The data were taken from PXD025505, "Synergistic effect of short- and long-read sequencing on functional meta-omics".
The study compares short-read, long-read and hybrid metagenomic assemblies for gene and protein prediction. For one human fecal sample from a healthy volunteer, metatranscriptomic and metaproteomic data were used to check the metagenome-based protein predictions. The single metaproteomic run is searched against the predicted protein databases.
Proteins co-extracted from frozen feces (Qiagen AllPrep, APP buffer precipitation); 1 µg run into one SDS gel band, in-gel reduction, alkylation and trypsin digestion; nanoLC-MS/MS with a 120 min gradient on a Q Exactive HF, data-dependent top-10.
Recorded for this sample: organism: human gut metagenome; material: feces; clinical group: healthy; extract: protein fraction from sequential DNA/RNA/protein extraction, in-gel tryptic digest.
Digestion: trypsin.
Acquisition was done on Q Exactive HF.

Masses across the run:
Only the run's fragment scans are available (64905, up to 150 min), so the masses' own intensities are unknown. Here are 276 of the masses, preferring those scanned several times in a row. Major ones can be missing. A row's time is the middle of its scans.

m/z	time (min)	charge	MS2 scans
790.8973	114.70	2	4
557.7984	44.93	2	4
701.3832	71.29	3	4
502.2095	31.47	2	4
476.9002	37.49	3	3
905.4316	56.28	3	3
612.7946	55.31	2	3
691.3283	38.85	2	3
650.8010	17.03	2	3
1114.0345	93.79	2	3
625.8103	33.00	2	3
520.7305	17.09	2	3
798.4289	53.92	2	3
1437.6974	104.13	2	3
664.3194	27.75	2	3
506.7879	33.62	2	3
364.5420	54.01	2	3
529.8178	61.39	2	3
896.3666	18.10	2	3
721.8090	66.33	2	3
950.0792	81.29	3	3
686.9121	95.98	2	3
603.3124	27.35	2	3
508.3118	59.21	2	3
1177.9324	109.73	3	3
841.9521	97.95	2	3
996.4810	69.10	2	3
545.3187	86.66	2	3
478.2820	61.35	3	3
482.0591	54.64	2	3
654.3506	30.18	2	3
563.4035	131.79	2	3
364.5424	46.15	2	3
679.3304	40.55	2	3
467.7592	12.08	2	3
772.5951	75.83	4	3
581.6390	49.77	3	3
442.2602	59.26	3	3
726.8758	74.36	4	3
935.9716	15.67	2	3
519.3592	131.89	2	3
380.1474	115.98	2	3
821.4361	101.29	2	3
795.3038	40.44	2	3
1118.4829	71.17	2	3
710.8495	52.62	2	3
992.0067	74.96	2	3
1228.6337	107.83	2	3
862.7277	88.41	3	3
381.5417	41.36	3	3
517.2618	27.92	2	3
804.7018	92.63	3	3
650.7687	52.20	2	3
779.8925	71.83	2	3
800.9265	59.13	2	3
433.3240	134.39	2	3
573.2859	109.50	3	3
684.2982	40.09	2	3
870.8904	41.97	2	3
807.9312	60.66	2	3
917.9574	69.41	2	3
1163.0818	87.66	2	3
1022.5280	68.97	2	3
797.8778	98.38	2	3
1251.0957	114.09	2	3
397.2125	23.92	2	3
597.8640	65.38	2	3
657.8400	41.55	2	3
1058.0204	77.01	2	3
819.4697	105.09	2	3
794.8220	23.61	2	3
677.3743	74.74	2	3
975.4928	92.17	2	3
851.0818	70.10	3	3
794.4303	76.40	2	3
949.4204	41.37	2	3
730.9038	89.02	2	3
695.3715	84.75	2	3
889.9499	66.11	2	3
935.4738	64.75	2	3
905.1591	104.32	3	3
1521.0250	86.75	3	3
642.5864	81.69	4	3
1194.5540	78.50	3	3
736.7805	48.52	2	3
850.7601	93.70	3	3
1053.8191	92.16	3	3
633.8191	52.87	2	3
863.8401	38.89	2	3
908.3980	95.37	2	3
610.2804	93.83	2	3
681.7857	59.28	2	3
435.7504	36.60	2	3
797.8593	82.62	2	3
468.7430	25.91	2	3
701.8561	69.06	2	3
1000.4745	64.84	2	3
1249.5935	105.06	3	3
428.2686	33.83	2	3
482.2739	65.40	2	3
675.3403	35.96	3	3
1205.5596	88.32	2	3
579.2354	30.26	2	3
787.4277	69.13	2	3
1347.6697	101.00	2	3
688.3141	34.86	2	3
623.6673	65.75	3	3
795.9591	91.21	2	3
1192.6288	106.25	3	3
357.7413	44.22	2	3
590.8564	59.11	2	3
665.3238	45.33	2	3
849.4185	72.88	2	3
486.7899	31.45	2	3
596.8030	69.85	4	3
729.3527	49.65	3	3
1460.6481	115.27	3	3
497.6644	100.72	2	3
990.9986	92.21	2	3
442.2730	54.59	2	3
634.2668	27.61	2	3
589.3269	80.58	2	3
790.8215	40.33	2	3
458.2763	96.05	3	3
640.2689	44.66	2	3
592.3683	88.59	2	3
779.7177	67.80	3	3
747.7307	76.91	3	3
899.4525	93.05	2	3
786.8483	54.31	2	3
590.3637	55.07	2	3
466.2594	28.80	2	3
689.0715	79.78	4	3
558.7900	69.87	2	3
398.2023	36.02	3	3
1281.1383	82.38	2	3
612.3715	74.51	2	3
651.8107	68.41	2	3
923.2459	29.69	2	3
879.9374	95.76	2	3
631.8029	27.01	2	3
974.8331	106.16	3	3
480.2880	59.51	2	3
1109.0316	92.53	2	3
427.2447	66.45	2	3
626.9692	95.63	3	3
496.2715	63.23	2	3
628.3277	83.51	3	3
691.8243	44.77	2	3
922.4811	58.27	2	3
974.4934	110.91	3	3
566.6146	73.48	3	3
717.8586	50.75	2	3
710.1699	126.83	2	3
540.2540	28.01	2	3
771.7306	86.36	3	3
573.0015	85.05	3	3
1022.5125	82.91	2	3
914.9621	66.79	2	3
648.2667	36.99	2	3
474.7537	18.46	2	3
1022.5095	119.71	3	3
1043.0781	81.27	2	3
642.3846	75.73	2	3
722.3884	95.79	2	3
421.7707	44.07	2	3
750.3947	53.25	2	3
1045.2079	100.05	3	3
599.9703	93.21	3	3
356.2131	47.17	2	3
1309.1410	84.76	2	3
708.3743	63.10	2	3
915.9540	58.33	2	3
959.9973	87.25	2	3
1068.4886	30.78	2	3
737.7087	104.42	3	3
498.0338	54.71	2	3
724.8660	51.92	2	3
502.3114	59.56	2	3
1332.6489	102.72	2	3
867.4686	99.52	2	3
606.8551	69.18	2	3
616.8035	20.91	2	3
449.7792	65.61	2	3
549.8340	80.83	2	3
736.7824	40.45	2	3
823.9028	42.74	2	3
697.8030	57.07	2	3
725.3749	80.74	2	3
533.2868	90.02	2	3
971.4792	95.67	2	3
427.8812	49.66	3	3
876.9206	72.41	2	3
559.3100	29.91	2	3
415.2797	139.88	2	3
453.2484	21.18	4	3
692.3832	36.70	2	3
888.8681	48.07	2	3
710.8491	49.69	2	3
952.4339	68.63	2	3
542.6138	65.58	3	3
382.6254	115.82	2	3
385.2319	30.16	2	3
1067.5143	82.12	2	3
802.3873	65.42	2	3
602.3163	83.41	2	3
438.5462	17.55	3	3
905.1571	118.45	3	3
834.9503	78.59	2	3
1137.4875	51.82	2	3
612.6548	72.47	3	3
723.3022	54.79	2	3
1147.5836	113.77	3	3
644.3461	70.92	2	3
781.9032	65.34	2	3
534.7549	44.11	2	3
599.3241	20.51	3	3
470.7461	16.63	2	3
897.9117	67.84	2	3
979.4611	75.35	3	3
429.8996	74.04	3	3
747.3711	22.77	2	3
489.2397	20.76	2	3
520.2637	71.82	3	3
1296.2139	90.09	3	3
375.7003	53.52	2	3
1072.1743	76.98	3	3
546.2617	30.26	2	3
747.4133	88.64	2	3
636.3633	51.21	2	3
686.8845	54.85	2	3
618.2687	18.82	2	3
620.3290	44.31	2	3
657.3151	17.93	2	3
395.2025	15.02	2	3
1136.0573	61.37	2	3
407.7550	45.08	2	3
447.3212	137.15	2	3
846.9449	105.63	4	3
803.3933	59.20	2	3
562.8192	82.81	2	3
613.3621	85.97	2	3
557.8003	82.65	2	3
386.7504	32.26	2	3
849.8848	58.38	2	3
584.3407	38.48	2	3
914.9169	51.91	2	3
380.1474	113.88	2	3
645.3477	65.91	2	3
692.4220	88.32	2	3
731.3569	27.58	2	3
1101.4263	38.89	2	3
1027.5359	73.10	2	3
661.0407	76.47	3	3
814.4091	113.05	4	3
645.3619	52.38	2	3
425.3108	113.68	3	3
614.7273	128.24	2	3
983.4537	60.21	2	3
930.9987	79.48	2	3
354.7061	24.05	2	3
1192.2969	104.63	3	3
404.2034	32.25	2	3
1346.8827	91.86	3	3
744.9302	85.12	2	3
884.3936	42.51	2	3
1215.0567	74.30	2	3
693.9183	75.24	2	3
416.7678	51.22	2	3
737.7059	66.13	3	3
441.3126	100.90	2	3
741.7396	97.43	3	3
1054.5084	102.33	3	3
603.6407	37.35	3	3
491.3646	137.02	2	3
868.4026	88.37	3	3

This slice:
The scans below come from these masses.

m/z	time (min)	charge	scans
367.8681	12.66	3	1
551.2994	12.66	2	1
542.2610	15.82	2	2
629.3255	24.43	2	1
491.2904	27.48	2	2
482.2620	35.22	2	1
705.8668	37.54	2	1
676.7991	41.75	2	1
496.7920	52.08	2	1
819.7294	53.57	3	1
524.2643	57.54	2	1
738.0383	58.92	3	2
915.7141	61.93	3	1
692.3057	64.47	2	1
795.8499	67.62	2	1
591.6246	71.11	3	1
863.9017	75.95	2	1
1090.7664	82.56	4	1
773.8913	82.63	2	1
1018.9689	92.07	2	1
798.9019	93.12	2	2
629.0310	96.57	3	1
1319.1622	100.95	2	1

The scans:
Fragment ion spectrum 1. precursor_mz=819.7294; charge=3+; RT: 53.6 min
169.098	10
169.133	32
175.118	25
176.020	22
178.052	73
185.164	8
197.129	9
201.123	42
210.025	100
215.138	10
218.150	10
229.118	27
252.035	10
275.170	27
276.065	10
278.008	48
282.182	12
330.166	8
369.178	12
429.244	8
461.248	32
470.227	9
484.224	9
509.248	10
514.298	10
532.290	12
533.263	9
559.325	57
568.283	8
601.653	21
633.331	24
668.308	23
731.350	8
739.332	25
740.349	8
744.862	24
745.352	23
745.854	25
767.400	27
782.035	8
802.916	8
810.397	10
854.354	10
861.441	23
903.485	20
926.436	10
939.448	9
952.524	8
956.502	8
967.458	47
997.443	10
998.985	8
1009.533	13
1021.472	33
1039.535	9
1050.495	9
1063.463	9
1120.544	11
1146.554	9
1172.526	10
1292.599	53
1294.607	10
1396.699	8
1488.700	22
Putative peptide: IDTEKNEHPVGDVC[+57.0215]DITAWGAK picked at isotope +2
Certainty: confident, 99%
Annotation: {"a2": 201.12, "y2": 218.15, "b2": 229.12, "y3": 275.17, "b3": 330.17, "internal-PVGD": 369.18, "y4": 461.25, "b8++": 484.22, "internal-KNEH": 509.25, "y5": 532.29, "y6": 633.33, "b12++": 668.31, "y14++": 744.86, "y8": 861.44, "y17-NH3++": 926.44, "a8": 939.45, "b8": 967.46, "y18++": 998.99, "y9": 1021.47, "y10": 1120.54, "b10-NH3": 1146.55, "y12": 1292.60, "y14": 1488.70}

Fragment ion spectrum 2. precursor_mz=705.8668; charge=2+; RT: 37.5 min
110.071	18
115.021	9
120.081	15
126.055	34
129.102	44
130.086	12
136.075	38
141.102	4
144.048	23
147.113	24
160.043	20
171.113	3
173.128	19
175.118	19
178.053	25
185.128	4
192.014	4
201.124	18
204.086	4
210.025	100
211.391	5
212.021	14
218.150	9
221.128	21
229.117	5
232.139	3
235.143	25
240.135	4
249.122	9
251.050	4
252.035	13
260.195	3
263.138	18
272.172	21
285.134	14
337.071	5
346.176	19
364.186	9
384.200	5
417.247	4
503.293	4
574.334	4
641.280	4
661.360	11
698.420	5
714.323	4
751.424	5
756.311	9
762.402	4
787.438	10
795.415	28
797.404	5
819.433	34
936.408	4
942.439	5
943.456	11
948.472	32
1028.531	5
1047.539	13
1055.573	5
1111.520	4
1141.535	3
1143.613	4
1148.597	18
Putative peptide: VYTVEGTSATAVGR
Certainty: confident, 99%
Annotation: {"imm(Y)": 136.08, "y1": 175.12, "y2": 232.14, "a2": 235.14, "b2": 263.14, "b3-H2O": 346.18, "b3": 364.19, "y5": 503.29, "y6": 574.33, "y7": 661.36, "y8": 762.40, "y9": 819.43, "y10": 948.47, "y11": 1047.54, "y12": 1148.60}

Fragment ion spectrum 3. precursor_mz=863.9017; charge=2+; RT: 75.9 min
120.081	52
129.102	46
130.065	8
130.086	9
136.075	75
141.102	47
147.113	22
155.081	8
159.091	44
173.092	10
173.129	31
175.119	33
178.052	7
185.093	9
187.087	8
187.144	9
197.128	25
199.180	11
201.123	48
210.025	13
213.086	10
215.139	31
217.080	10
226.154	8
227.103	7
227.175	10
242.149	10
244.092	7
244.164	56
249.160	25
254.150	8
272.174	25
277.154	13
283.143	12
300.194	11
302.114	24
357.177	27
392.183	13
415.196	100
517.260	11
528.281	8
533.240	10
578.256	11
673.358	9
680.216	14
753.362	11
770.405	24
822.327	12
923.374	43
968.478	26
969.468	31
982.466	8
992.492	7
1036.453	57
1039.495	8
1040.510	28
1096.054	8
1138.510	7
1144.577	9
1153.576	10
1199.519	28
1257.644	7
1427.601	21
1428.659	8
Putative peptide: IWDLYITDSTC[+57.0215]DPK
Certainty: confident, 99%
Annotation: {"y1-H2O": 129.10, "y1-NH3": 130.09, "imm(Y)": 136.08, "y1": 147.11, "imm(W)": 159.09, "y2-H2O": 226.15, "y2": 244.16, "a2": 272.17, "internal-DLY": 392.18, "b3": 415.20, "b4": 528.28, "internal-WDLY": 578.26, "y7": 822.33, "y8": 923.37, "y9": 1036.45, "y10": 1199.52}

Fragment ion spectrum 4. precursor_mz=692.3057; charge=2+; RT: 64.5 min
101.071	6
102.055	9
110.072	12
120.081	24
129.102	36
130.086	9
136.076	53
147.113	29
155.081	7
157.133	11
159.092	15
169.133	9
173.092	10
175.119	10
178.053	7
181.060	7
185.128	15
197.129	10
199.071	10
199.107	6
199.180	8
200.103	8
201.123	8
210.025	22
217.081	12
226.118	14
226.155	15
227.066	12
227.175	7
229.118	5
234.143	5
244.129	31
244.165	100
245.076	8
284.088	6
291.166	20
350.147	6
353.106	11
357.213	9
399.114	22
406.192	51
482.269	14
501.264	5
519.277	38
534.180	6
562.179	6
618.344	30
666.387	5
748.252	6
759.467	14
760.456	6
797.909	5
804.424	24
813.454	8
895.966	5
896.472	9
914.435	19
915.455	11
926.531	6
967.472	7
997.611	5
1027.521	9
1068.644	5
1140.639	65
Putative peptide: EDGDYWVLN[+0.9840]GSK
Certainty: confident, 99%
Annotation: {"a1": 102.06, "y1-H2O": 129.10, "y1-NH3": 130.09, "imm(Y)": 136.08, "y1": 147.11, "imm(W)": 159.09, "a2": 217.08, "b2-H2O": 227.07, "y2": 234.14, "b2": 245.08, "b3-H2O": 284.09, "y3": 291.17, "b4-H2O": 399.11, "y4": 406.19, "y5-H2O": 501.26, "y5": 519.28, "b5-H2O": 562.18, "y6": 618.34, "b6-H2O": 748.25, "y7": 804.42}

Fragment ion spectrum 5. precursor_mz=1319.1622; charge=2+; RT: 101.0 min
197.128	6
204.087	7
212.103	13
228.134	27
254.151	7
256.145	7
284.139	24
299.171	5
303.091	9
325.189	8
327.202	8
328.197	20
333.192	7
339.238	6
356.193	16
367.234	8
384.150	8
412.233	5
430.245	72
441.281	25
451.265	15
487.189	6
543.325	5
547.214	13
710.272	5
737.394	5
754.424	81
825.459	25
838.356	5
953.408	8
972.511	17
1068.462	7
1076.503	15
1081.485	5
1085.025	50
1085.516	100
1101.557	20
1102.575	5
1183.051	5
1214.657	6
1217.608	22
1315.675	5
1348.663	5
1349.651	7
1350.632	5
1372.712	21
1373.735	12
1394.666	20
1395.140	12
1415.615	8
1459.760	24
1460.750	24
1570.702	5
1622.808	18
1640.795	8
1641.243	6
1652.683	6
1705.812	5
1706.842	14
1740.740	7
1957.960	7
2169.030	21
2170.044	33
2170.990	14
Putative peptide: GIGIGAPN[+0.9840]GNYYSGTIEFAPNLPWK
Certainty: leaning, 70%
Alternative assignments: GIGIGAPNGN[+0.9840]YYSGTIEFAPNLPWK (doubtful, 20%)
Annotation (first sequence): {"internal-PN": 212.10, "b3": 228.13, "internal-PW-CO": 256.15, "internal-PW": 284.14, "internal-GIGA": 299.17, "internal-PNL": 325.19, "y2": 333.19, "internal-PN[+0.9840]GN": 384.15, "y3-H2O": 412.23, "y3": 430.25, "b6-H2O": 451.27, "y4": 543.33, "internal-PN[+0.9840]GNY": 547.21, "internal-PN[+0.9840]GNYY": 710.27, "y6-NH3": 737.39, "y6": 754.42, "y7": 825.46, "y19-NH3++": 1076.50, "y19++": 1085.03, "y9": 1101.56, "y10": 1214.66, "y12": 1372.71, "y13": 1459.76, "y14": 1622.81, "y19": 2169.03, "y19 iso1": 2170.04}

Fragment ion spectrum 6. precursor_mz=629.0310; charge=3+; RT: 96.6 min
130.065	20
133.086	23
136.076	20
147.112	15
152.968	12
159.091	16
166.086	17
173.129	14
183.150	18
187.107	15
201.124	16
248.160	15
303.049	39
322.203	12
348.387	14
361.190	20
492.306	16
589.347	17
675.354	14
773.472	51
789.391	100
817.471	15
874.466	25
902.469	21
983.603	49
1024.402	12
Putative peptide: FREELNIPIAILLDTK
Certainty: fairly confident, 90%
Annotation: {"y1": 147.11, "y2": 248.16, "y9++": 492.31, "y5": 589.35, "b5": 675.35, "y7": 773.47, "b6": 789.39, "b7": 902.47, "y9": 983.60}

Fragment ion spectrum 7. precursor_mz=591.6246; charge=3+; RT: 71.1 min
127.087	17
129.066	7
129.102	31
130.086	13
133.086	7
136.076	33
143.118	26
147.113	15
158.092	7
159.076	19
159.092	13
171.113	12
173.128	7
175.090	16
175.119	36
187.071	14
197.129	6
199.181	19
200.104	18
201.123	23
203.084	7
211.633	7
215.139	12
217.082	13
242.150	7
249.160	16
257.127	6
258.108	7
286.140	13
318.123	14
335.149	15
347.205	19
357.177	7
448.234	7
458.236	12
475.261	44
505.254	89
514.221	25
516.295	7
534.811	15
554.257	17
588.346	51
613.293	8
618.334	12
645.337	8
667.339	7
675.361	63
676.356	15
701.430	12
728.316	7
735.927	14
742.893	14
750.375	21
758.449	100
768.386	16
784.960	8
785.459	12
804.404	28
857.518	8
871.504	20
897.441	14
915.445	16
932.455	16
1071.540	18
Putative peptide: DAQQAVDLGAEGIGLC[+57.0215]R
Certainty: confident, 99%
Annotation: {"y1-NH3": 158.09, "a2": 159.08, "y1": 175.12, "b2": 187.07, "internal-LGA": 242.15, "internal-GAE": 258.11, "internal-AVD": 286.14, "y2-NH3": 318.12, "y2": 335.15, "internal-DLGA": 357.18, "y3": 448.23, "y4": 505.25, "b5": 514.22, "b6": 613.29, "y5": 618.33, "y6": 675.36, "b7": 728.32, "y7": 804.40, "y9-NH3": 915.45, "y9": 932.46}
Likely also present: LTSHDITFVGIIQTAR (3+), giving b2 215.14, y3 347.21, y4 475.26, b5 554.26, y5 588.35, b6 667.34, y6 701.43, y7 758.45, b7 768.39, y8 857.52, b10 1071.54

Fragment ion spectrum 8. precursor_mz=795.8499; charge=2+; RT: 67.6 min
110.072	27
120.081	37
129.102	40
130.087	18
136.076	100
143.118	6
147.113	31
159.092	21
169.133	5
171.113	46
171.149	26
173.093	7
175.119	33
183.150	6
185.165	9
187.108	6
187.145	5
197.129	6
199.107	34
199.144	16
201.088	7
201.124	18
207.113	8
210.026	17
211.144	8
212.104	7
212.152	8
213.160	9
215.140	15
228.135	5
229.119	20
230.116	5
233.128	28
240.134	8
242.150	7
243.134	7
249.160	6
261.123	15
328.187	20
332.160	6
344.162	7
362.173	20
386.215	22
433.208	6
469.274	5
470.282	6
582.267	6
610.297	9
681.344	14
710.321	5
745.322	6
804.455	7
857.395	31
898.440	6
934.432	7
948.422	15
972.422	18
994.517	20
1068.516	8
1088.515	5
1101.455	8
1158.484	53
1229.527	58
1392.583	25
Putative peptide: TPYAGEDFQMFER
Certainty: confident, 99%
Annotation: {"imm(F)": 120.08, "imm(Y)": 136.08, "a2": 171.11, "y1": 175.12, "b2": 199.11, "internal-PY-CO": 233.13, "internal-PY": 261.12, "internal-PYA": 332.16, "b3-H2O": 344.16, "b3": 362.17, "b4": 433.21, "y4": 582.27, "y5": 710.32, "y12++": 745.32, "y6": 857.40, "y7": 972.42, "y8": 1101.46, "y9": 1158.48, "y10": 1229.53, "y11": 1392.58}

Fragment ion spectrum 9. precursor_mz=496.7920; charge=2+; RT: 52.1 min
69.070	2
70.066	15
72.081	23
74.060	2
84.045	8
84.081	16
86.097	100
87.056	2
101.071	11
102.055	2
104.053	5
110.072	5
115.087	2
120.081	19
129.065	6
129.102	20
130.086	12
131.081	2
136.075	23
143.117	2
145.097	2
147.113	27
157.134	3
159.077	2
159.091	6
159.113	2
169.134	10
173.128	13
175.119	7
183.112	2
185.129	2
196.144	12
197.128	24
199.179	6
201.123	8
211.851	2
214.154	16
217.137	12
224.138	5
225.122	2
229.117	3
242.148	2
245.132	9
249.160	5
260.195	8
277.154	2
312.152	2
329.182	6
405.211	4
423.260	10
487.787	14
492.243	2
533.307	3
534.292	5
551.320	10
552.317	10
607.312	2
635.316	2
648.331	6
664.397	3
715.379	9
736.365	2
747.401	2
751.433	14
Putative peptide: QISLQYLK
Certainty: confident, 99%
Annotation: {"imm(Q-NH3)": 84.05, "imm(K-NH3)": 84.08, "imm(L/I)": 86.10, "a1": 101.07, "y1-H2O": 129.10, "y1-NH3": 130.09, "imm(Y)": 136.08, "y1": 147.11, "internal-IS-CO": 173.13, "internal-IS-H2O": 183.11, "internal-IS": 201.12, "a2": 214.15, "b2-H2O": 224.14, "b2-NH3": 225.12, "b2": 242.15, "internal-YL-CO": 249.16, "y2": 260.20, "internal-YL": 277.15, "b3-NH3": 312.15, "b3": 329.18, "internal-LQY": 405.21, "y3": 423.26, "precursor-H2O++": 487.79, "internal-SLQY": 492.24, "y4-H2O": 533.31, "y4-NH3": 534.29, "y4": 551.32, "b5-H2O": 552.32, "y5": 664.40, "b6-H2O": 715.38, "y6": 751.43}

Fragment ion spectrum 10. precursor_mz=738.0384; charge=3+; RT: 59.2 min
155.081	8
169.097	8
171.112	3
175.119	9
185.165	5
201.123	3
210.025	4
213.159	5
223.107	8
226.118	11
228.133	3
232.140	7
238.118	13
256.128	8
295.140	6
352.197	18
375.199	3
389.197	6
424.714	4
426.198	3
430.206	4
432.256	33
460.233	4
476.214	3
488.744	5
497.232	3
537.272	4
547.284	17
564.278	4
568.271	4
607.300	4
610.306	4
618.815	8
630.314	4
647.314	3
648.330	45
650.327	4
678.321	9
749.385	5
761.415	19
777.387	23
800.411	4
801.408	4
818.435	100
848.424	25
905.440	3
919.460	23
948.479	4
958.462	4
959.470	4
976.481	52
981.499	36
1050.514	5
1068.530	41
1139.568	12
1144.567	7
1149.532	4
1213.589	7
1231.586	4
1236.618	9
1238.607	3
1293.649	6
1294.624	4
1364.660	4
Putative peptide: TLHPDNVAAGPASYGLTDSLGR
Certainty: confident, 99%
Annotation: {"internal-GP": 155.08, "internal-PA": 169.10, "internal-VA": 171.11, "y1": 175.12, "internal-SL": 201.12, "internal-AGP": 226.12, "y2": 232.14, "internal-PAS-H2O": 238.12, "internal-PAS": 256.13, "b3": 352.20, "b7++": 389.20, "b8++": 424.71, "internal-PDNV": 426.20, "y4": 432.26, "b9++": 460.23, "internal-PASYG": 476.21, "b10++": 488.74, "internal-PDNVA": 497.23, "b11++": 537.27, "y5": 547.28, "b5": 564.28, "internal-PDNVAA": 568.27, "b13-H2O++": 607.30, "y12-NH3++": 610.31, "y12++": 618.82, "y6-H2O": 630.31, "y6": 648.33, "a6": 650.33, "b6": 678.32, "y7": 761.42, "b7": 777.39, "y8-NH3": 801.41, "y8": 818.44, "b8": 848.42, "b9": 919.46, "b10-H2O": 958.46, "b10-H2O iso1": 959.47, "b10": 976.48, "y9": 981.50, "y10-H2O": 1050.51, "y10": 1068.53, "y11": 1139.57, "b12": 1144.57, "b13-H2O": 1213.59, "y12": 1236.62, "y13": 1293.65}

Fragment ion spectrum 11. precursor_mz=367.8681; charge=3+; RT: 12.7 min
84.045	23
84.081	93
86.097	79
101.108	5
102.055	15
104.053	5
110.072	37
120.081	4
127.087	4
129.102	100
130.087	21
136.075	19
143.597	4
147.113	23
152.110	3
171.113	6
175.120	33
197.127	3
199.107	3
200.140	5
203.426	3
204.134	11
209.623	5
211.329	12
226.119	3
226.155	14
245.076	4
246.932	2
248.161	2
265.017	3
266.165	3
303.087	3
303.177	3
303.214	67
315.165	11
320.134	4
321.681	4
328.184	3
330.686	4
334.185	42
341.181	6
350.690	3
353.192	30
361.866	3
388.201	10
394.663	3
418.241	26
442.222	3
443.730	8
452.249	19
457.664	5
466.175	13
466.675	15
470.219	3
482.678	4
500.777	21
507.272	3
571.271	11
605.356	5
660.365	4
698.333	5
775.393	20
Putative peptide: TPKDEIDKR
Certainty: confident, 99%
Annotation: {"imm(E-H2O)": 84.05, "imm(K-NH3)": 84.08, "imm(L/I)": 86.10, "imm(K)": 101.11, "imm(E)": 102.06, "y2-NH3++": 143.60, "y2++": 152.11, "a2": 171.11, "y1": 175.12, "b2": 199.11, "y3++": 209.62, "y4++": 266.17, "y2": 303.21, "y5-H2O++": 321.68, "y5++": 330.69, "y8+++": 334.19, "internal-PKD": 341.18, "precursor-H2O+++": 361.87, "y6++": 388.20, "y3": 418.24, "b4": 442.22, "y7-NH3++": 443.73, "y7++": 452.25, "y8++": 500.78, "b5": 571.27, "y5": 660.37, "internal-PKDEID": 698.33, "y6": 775.39}

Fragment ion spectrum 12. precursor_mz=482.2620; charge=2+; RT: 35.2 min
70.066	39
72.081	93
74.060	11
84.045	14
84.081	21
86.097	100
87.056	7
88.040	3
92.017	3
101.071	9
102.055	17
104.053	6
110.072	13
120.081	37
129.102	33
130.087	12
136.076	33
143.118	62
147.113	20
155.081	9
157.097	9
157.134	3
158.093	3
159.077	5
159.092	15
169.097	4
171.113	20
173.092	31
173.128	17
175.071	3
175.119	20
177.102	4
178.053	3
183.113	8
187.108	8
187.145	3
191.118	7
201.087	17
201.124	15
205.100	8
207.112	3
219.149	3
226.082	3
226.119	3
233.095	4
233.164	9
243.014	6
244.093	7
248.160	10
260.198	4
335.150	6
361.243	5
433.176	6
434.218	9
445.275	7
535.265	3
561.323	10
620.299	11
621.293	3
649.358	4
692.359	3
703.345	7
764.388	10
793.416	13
Putative peptide: AVTMAEITK
Certainty: confident, 99%
Annotation: {"imm(V)": 72.08, "imm(T)": 74.06, "imm(E-H2O)": 84.05, "imm(K-NH3)": 84.08, "imm(L/I)": 86.10, "imm(E)": 102.06, "imm(M)": 104.05, "y1-H2O": 129.10, "y1-NH3": 130.09, "a2": 143.12, "y1": 147.11, "b2": 171.11, "y2": 248.16, "y3": 361.24, "internal-TMAE": 433.18, "y5": 561.32, "y6": 692.36, "y7": 793.42}

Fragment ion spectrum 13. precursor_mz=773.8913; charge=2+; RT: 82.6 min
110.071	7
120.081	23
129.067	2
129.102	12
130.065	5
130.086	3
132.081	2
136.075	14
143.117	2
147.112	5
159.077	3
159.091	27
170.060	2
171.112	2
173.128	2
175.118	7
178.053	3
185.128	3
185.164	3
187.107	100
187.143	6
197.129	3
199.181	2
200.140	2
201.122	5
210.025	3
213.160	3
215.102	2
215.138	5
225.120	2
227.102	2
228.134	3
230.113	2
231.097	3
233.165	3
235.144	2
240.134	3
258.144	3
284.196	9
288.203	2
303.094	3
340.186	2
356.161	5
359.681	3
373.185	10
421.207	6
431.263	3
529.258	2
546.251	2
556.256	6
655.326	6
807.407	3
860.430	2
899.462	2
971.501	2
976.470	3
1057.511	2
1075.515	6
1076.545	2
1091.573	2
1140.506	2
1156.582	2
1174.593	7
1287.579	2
Putative peptide: EKYPELTDVVWPA
Certainty: confident, 99%
Annotation: {"imm(Y)": 136.08, "imm(W)": 159.09, "y2": 187.11, "internal-LT-CO": 187.14, "internal-LT-H2O": 197.13, "internal-DV": 215.10, "internal-LT": 215.14, "internal-PE": 227.10, "b2-H2O": 240.13, "b2": 258.14, "internal-PEL": 340.19, "y3": 373.19, "b3": 421.21, "b9-H2O++": 529.26, "internal-PELTD": 556.26, "internal-PELTDV": 655.33, "b8": 976.47, "b9-H2O": 1057.51, "b9": 1075.52, "b10-H2O": 1156.58, "b10": 1174.59}

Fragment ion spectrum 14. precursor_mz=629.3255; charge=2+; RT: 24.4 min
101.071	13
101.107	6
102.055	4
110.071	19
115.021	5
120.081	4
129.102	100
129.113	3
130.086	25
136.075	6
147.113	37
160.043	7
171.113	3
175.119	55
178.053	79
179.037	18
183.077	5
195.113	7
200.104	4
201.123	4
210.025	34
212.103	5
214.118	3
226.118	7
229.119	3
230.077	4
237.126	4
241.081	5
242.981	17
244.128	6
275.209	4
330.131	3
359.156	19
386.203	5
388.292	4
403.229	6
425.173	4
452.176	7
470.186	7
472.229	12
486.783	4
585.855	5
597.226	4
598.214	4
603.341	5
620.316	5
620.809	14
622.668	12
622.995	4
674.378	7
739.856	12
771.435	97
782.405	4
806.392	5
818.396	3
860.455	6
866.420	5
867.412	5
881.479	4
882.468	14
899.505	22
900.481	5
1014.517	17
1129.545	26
Putative peptide: KDDQPATVLDR
Certainty: confident, 99%
Annotation: {"imm(Q)": 101.07, "a1": 101.11, "imm(R)": 129.11, "y1": 175.12, "b2-H2O": 226.12, "b2": 244.13, "b3": 359.16, "y3-NH3": 386.20, "y3": 403.23, "b4-NH3": 470.19, "y5": 603.34, "precursor-H2O++": 620.32, "precursor-NH3++": 620.81, "y6": 674.38, "y7": 771.44, "y8-H2O": 881.48, "y8-NH3": 882.47, "y8": 899.51, "y9": 1014.52, "y10": 1129.55}

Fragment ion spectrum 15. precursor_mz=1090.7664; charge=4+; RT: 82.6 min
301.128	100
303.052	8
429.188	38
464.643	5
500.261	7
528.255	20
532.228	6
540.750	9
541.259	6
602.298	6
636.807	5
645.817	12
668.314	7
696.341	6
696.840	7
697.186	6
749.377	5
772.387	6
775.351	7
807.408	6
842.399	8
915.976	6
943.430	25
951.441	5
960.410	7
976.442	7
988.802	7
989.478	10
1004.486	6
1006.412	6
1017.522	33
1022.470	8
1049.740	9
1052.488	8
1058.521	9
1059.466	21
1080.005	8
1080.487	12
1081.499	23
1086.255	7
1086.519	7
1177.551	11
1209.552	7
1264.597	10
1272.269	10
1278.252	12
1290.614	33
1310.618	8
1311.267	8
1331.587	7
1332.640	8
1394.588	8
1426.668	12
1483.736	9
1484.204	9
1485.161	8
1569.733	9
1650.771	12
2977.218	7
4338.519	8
Putative peptide: YHQVSTDEVYGDLPLDRPDLFFTEETPIHTSSPYSSSK picked at isotope +2
Certainty: fairly confident, 90%
Annotation: {"b2": 301.13, "b3": 429.19, "a4": 500.26, "b4": 528.26, "y10-NH3++": 532.23, "y10++": 540.75, "y12-H2O++": 636.81, "y12++": 645.82, "y6": 668.31, "y13++": 696.34, "y13++ iso1": 696.84, "y8": 842.40, "y9": 943.43, "b8": 960.41, "b9": 1059.47, "y10": 1080.49, "y10 iso1": 1081.50, "y12": 1290.61, "y35+++": 1310.62, "b12": 1394.59, "b25++": 1484.20}

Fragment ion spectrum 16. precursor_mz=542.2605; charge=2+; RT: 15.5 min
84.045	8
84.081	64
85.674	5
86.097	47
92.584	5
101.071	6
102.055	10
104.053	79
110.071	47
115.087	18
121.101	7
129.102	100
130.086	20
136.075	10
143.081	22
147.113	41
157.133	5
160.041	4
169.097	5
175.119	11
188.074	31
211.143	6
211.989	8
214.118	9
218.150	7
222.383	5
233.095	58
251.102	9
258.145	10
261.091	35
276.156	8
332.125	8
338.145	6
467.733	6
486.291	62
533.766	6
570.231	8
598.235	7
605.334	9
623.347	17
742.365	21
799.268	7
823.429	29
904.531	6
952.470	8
Putative peptide: MEAEHPIEK
Certainty: confident, 99%
Annotation: {"imm(E-H2O)": 84.05, "imm(K-NH3)": 84.08, "imm(L/I)": 86.10, "imm(E)": 102.06, "imm(M)": 104.05, "imm(H)": 110.07, "y1-H2O": 129.10, "y1-NH3": 130.09, "y1": 147.11, "internal-PI": 211.14, "a2": 233.10, "y2-H2O": 258.15, "b2": 261.09, "y2": 276.16, "b3": 332.13, "internal-AEH": 338.15, "y8-H2O++": 467.73, "y4": 486.29, "a5": 570.23, "b5": 598.24, "y5-H2O": 605.33, "y5": 623.35, "y7": 823.43, "y8": 952.47}

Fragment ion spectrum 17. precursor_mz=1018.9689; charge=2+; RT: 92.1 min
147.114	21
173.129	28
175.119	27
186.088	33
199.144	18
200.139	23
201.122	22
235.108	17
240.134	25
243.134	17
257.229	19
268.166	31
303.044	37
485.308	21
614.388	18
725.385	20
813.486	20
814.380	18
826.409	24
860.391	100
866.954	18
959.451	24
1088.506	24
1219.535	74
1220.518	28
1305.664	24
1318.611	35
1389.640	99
Putative peptide: NAEFSVAVMEVPWEDASR
Certainty: fairly confident, 90%
Annotation: {"y1": 175.12, "b2": 186.09, "internal-FS": 235.11, "y7": 860.39, "y8": 959.45, "y9": 1088.51, "y10": 1219.54, "y11": 1318.61, "y12": 1389.64}

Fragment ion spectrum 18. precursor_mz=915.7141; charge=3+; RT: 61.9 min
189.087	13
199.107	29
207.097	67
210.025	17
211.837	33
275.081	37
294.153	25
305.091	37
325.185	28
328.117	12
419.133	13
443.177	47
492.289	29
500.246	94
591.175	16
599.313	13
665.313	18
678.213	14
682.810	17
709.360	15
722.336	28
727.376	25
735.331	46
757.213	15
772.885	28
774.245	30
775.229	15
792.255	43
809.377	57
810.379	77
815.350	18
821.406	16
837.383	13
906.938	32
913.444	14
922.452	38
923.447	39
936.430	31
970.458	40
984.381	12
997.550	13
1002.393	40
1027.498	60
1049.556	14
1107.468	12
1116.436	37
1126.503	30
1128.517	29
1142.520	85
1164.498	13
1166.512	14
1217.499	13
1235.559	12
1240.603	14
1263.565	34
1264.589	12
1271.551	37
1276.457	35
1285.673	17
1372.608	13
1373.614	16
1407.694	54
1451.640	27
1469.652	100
Putative peptide: SGC[+57.0215]NGDSGGPLNC[+57.0215]PTEDGGWQVHGVTS
Certainty: confident, 99%
Annotation: {"y2-H2O": 189.09, "internal-PT": 199.11, "y2": 207.10, "internal-C[+57.0215]N": 275.08, "internal-VHG": 294.15, "b3": 305.09, "internal-PLN": 325.19, "b4": 419.13, "internal-PTED": 443.18, "y5": 500.25, "b6": 591.18, "y6": 599.31, "b7": 678.21, "y7-H2O": 709.36, "y7": 727.38, "y14++": 735.33, "b9-H2O": 774.25, "b9-NH3": 775.23, "b9": 792.26, "y15++": 815.35, "y8": 913.44, "y9": 970.46, "b11-H2O": 984.38, "b11": 1002.39, "y10": 1027.50, "b12": 1116.44, "y11": 1142.52, "y12": 1271.55, "b13": 1276.46, "y13": 1372.61, "y13 iso1": 1373.61, "y14-H2O": 1451.64, "y14": 1469.65}

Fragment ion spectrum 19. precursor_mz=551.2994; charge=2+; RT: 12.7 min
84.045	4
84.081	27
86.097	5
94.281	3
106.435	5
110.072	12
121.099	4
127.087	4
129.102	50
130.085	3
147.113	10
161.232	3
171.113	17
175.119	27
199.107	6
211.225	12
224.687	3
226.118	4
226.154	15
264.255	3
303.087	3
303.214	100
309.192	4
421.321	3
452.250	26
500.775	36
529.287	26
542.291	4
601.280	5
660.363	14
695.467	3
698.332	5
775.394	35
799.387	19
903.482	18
Same neutral mass as scan 11, in a different charge state and at about the same time. The peaks in common include that scan's b2, y1, y2, y5, y6, y7++ and y8++.
Putative peptide: TPKDEIDKR
Certainty: confident, 99%
Annotation: {"imm(E-H2O)": 84.05, "imm(K-NH3)": 84.08, "imm(L/I)": 86.10, "a2": 171.11, "y1": 175.12, "b2": 199.11, "internal-PK": 226.15, "y2": 303.21, "b3-H2O": 309.19, "y7++": 452.25, "y8++": 500.78, "precursor-H2O++": 542.29, "y5": 660.36, "internal-PKDEID": 698.33, "y6": 775.39, "b7": 799.39, "y7": 903.48}

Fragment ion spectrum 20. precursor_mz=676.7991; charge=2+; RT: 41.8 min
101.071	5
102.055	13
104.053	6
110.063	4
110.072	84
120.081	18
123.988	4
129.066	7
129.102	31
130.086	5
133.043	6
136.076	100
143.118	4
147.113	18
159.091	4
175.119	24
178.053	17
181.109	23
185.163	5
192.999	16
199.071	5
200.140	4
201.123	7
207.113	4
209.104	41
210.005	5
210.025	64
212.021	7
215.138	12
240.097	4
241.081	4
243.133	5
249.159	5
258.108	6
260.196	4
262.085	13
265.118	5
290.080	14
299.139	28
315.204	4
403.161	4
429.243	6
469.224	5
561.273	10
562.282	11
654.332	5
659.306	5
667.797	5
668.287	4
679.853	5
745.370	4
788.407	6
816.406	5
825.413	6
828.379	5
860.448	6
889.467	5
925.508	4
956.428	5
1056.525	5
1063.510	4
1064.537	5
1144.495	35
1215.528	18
Putative peptide: HAGMQVMEMYR
Certainty: confident, 99%
Annotation: {"imm(Q)": 101.07, "imm(E)": 102.06, "imm(M)": 104.05, "imm(H)": 110.07, "internal-AG": 129.07, "imm(Y)": 136.08, "y1": 175.12, "a2": 181.11, "b2": 209.10, "y3": 469.22, "precursor-H2O++": 667.80, "precursor-NH3++": 668.29, "y6": 828.38, "y7": 956.43, "y9": 1144.50, "y10": 1215.53}

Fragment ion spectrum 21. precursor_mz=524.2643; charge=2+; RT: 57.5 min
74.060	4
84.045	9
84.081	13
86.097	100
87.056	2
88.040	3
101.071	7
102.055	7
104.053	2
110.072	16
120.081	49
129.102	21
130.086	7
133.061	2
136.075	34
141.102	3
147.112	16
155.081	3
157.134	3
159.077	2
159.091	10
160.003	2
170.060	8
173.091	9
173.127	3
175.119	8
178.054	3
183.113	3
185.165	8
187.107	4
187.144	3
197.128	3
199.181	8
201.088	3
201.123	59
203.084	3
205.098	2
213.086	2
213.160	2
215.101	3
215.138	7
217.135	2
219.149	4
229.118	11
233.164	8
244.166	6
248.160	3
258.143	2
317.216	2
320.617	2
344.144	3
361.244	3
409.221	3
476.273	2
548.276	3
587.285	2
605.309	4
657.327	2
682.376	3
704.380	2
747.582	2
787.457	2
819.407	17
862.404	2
Putative peptide: DIDVEDLTK
Certainty: confident, 99%
Annotation: {"imm(T)": 74.06, "imm(E-H2O)": 84.05, "imm(K-NH3)": 84.08, "imm(L/I)": 86.10, "a1": 88.04, "imm(E)": 102.06, "y1-H2O": 129.10, "y1-NH3": 130.09, "y1": 147.11, "internal-DV-CO": 187.11, "internal-LT-CO": 187.14, "internal-LT-H2O": 197.13, "a2": 201.12, "internal-DV": 215.10, "internal-LT": 215.14, "b2": 229.12, "y2": 248.16, "b3": 344.14, "y3": 361.24, "y4": 476.27, "y5": 605.31, "y6": 704.38, "y7": 819.41}

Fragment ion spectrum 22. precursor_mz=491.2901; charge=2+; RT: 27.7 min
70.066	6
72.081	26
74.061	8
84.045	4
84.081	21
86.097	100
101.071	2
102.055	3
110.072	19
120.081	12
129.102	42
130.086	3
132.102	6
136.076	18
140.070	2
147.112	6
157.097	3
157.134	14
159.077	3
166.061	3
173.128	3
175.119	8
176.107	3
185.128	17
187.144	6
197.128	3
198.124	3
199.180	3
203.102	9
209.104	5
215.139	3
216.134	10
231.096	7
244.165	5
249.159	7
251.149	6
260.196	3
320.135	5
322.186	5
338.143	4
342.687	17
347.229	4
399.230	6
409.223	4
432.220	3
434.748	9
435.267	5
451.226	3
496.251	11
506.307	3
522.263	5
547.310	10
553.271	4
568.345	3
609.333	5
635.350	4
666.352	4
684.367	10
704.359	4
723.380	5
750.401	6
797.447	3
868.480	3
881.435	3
Putative peptide: IAIHAESKL
Certainty: confident, 99%
Annotation: {"imm(E-H2O)": 84.05, "imm(K-NH3)": 84.08, "imm(L/I)": 86.10, "imm(E)": 102.06, "imm(H)": 110.07, "y1": 132.10, "a2": 157.13, "b2": 185.13, "internal-SK-H2O": 198.12, "internal-HA": 209.10, "internal-SK": 216.13, "internal-IH": 251.15, "y2": 260.20, "internal-HAE-H2O": 320.14, "internal-AIH": 322.19, "internal-HAE": 338.14, "y6++": 342.69, "y3": 347.23, "y7++": 399.23, "y8++": 434.75, "b4": 435.27, "internal-IHAE": 451.23, "b5": 506.31, "y5": 547.31, "b6": 635.35, "y6-H2O": 666.35, "y6": 684.37, "y7": 797.45, "y8": 868.48}

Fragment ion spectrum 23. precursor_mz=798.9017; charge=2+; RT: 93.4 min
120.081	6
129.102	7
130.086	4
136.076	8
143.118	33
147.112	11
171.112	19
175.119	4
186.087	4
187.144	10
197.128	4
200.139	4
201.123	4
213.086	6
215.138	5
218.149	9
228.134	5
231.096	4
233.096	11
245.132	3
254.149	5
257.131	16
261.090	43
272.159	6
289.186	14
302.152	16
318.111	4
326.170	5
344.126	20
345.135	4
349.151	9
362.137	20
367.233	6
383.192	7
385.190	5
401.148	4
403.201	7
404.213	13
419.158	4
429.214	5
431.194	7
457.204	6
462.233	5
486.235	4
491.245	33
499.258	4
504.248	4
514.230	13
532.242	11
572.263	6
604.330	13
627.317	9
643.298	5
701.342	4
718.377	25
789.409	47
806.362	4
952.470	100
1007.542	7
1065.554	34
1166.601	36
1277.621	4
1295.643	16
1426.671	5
Putative peptide: GIMETIYANISDAAK
Certainty: confident, 99%
Annotation: {"y1-H2O": 129.10, "y1-NH3": 130.09, "imm(Y)": 136.08, "a2": 143.12, "y1": 147.11, "b2": 171.11, "internal-AN": 186.09, "internal-TI-CO": 187.14, "internal-TI-H2O": 197.13, "y2-H2O": 200.14, "y2-NH3": 201.12, "internal-ET-H2O": 213.09, "internal-TI": 215.14, "y2": 218.15, "internal-NI": 228.13, "internal-ET": 231.10, "internal-ME-CO": 233.10, "internal-IM": 245.13, "internal-ME": 261.09, "y3-NH3": 272.16, "y3": 289.19, "b3": 302.15, "internal-MET-H2O": 344.13, "internal-YAN": 349.15, "internal-MET": 362.14, "a4": 403.20, "y4": 404.21, "b4": 431.19, "internal-IYAN": 462.23, "y5": 491.25, "a5": 504.25, "b5-H2O": 514.23, "b5": 532.24, "y6": 604.33, "b6-H2O": 627.32, "y7-NH3": 701.34, "y7": 718.38, "y8": 789.41, "y9": 952.47, "y10": 1065.55, "y11": 1166.60, "y12": 1295.64}

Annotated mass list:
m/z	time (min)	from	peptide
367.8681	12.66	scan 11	TPKDEIDKR
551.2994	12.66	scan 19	TPKDEIDKR
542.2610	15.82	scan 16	MEAEHPIEK
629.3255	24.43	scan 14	KDDQPATVLDR
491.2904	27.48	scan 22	IAIHAESKL
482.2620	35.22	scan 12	AVTMAEITK
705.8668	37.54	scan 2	VYTVEGTSATAVGR
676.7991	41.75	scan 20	HAGMQVMEMYR
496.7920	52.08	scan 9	QISLQYLK
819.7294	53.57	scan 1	IDTEKNEHPVGDVC[+57.0215]DITAWGAK picked at isotope +2
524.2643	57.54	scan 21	DIDVEDLTK
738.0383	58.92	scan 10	TLHPDNVAAGPASYGLTDSLGR
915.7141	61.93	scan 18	SGC[+57.0215]NGDSGGPLNC[+57.0215]PTEDGGWQVHGVTS
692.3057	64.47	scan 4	EDGDYWVLN[+0.9840]GSK
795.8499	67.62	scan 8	TPYAGEDFQMFER
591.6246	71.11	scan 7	DAQQAVDLGAEGIGLC[+57.0215]R
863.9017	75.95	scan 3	IWDLYITDSTC[+57.0215]DPK
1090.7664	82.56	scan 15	YHQVSTDEVYGDLPLDRPDLFFTEETPIHTSSPYSSSK picked at isotope +2
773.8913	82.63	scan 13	EKYPELTDVVWPA
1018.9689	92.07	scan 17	NAEFSVAVMEVPWEDASR
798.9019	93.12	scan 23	GIMETIYANISDAAK
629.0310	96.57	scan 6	FREELNIPIAILLDTK
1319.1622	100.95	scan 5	GIGIGAPN[+0.9840]GNYYSGTIEFAPNLPWK (uncertain)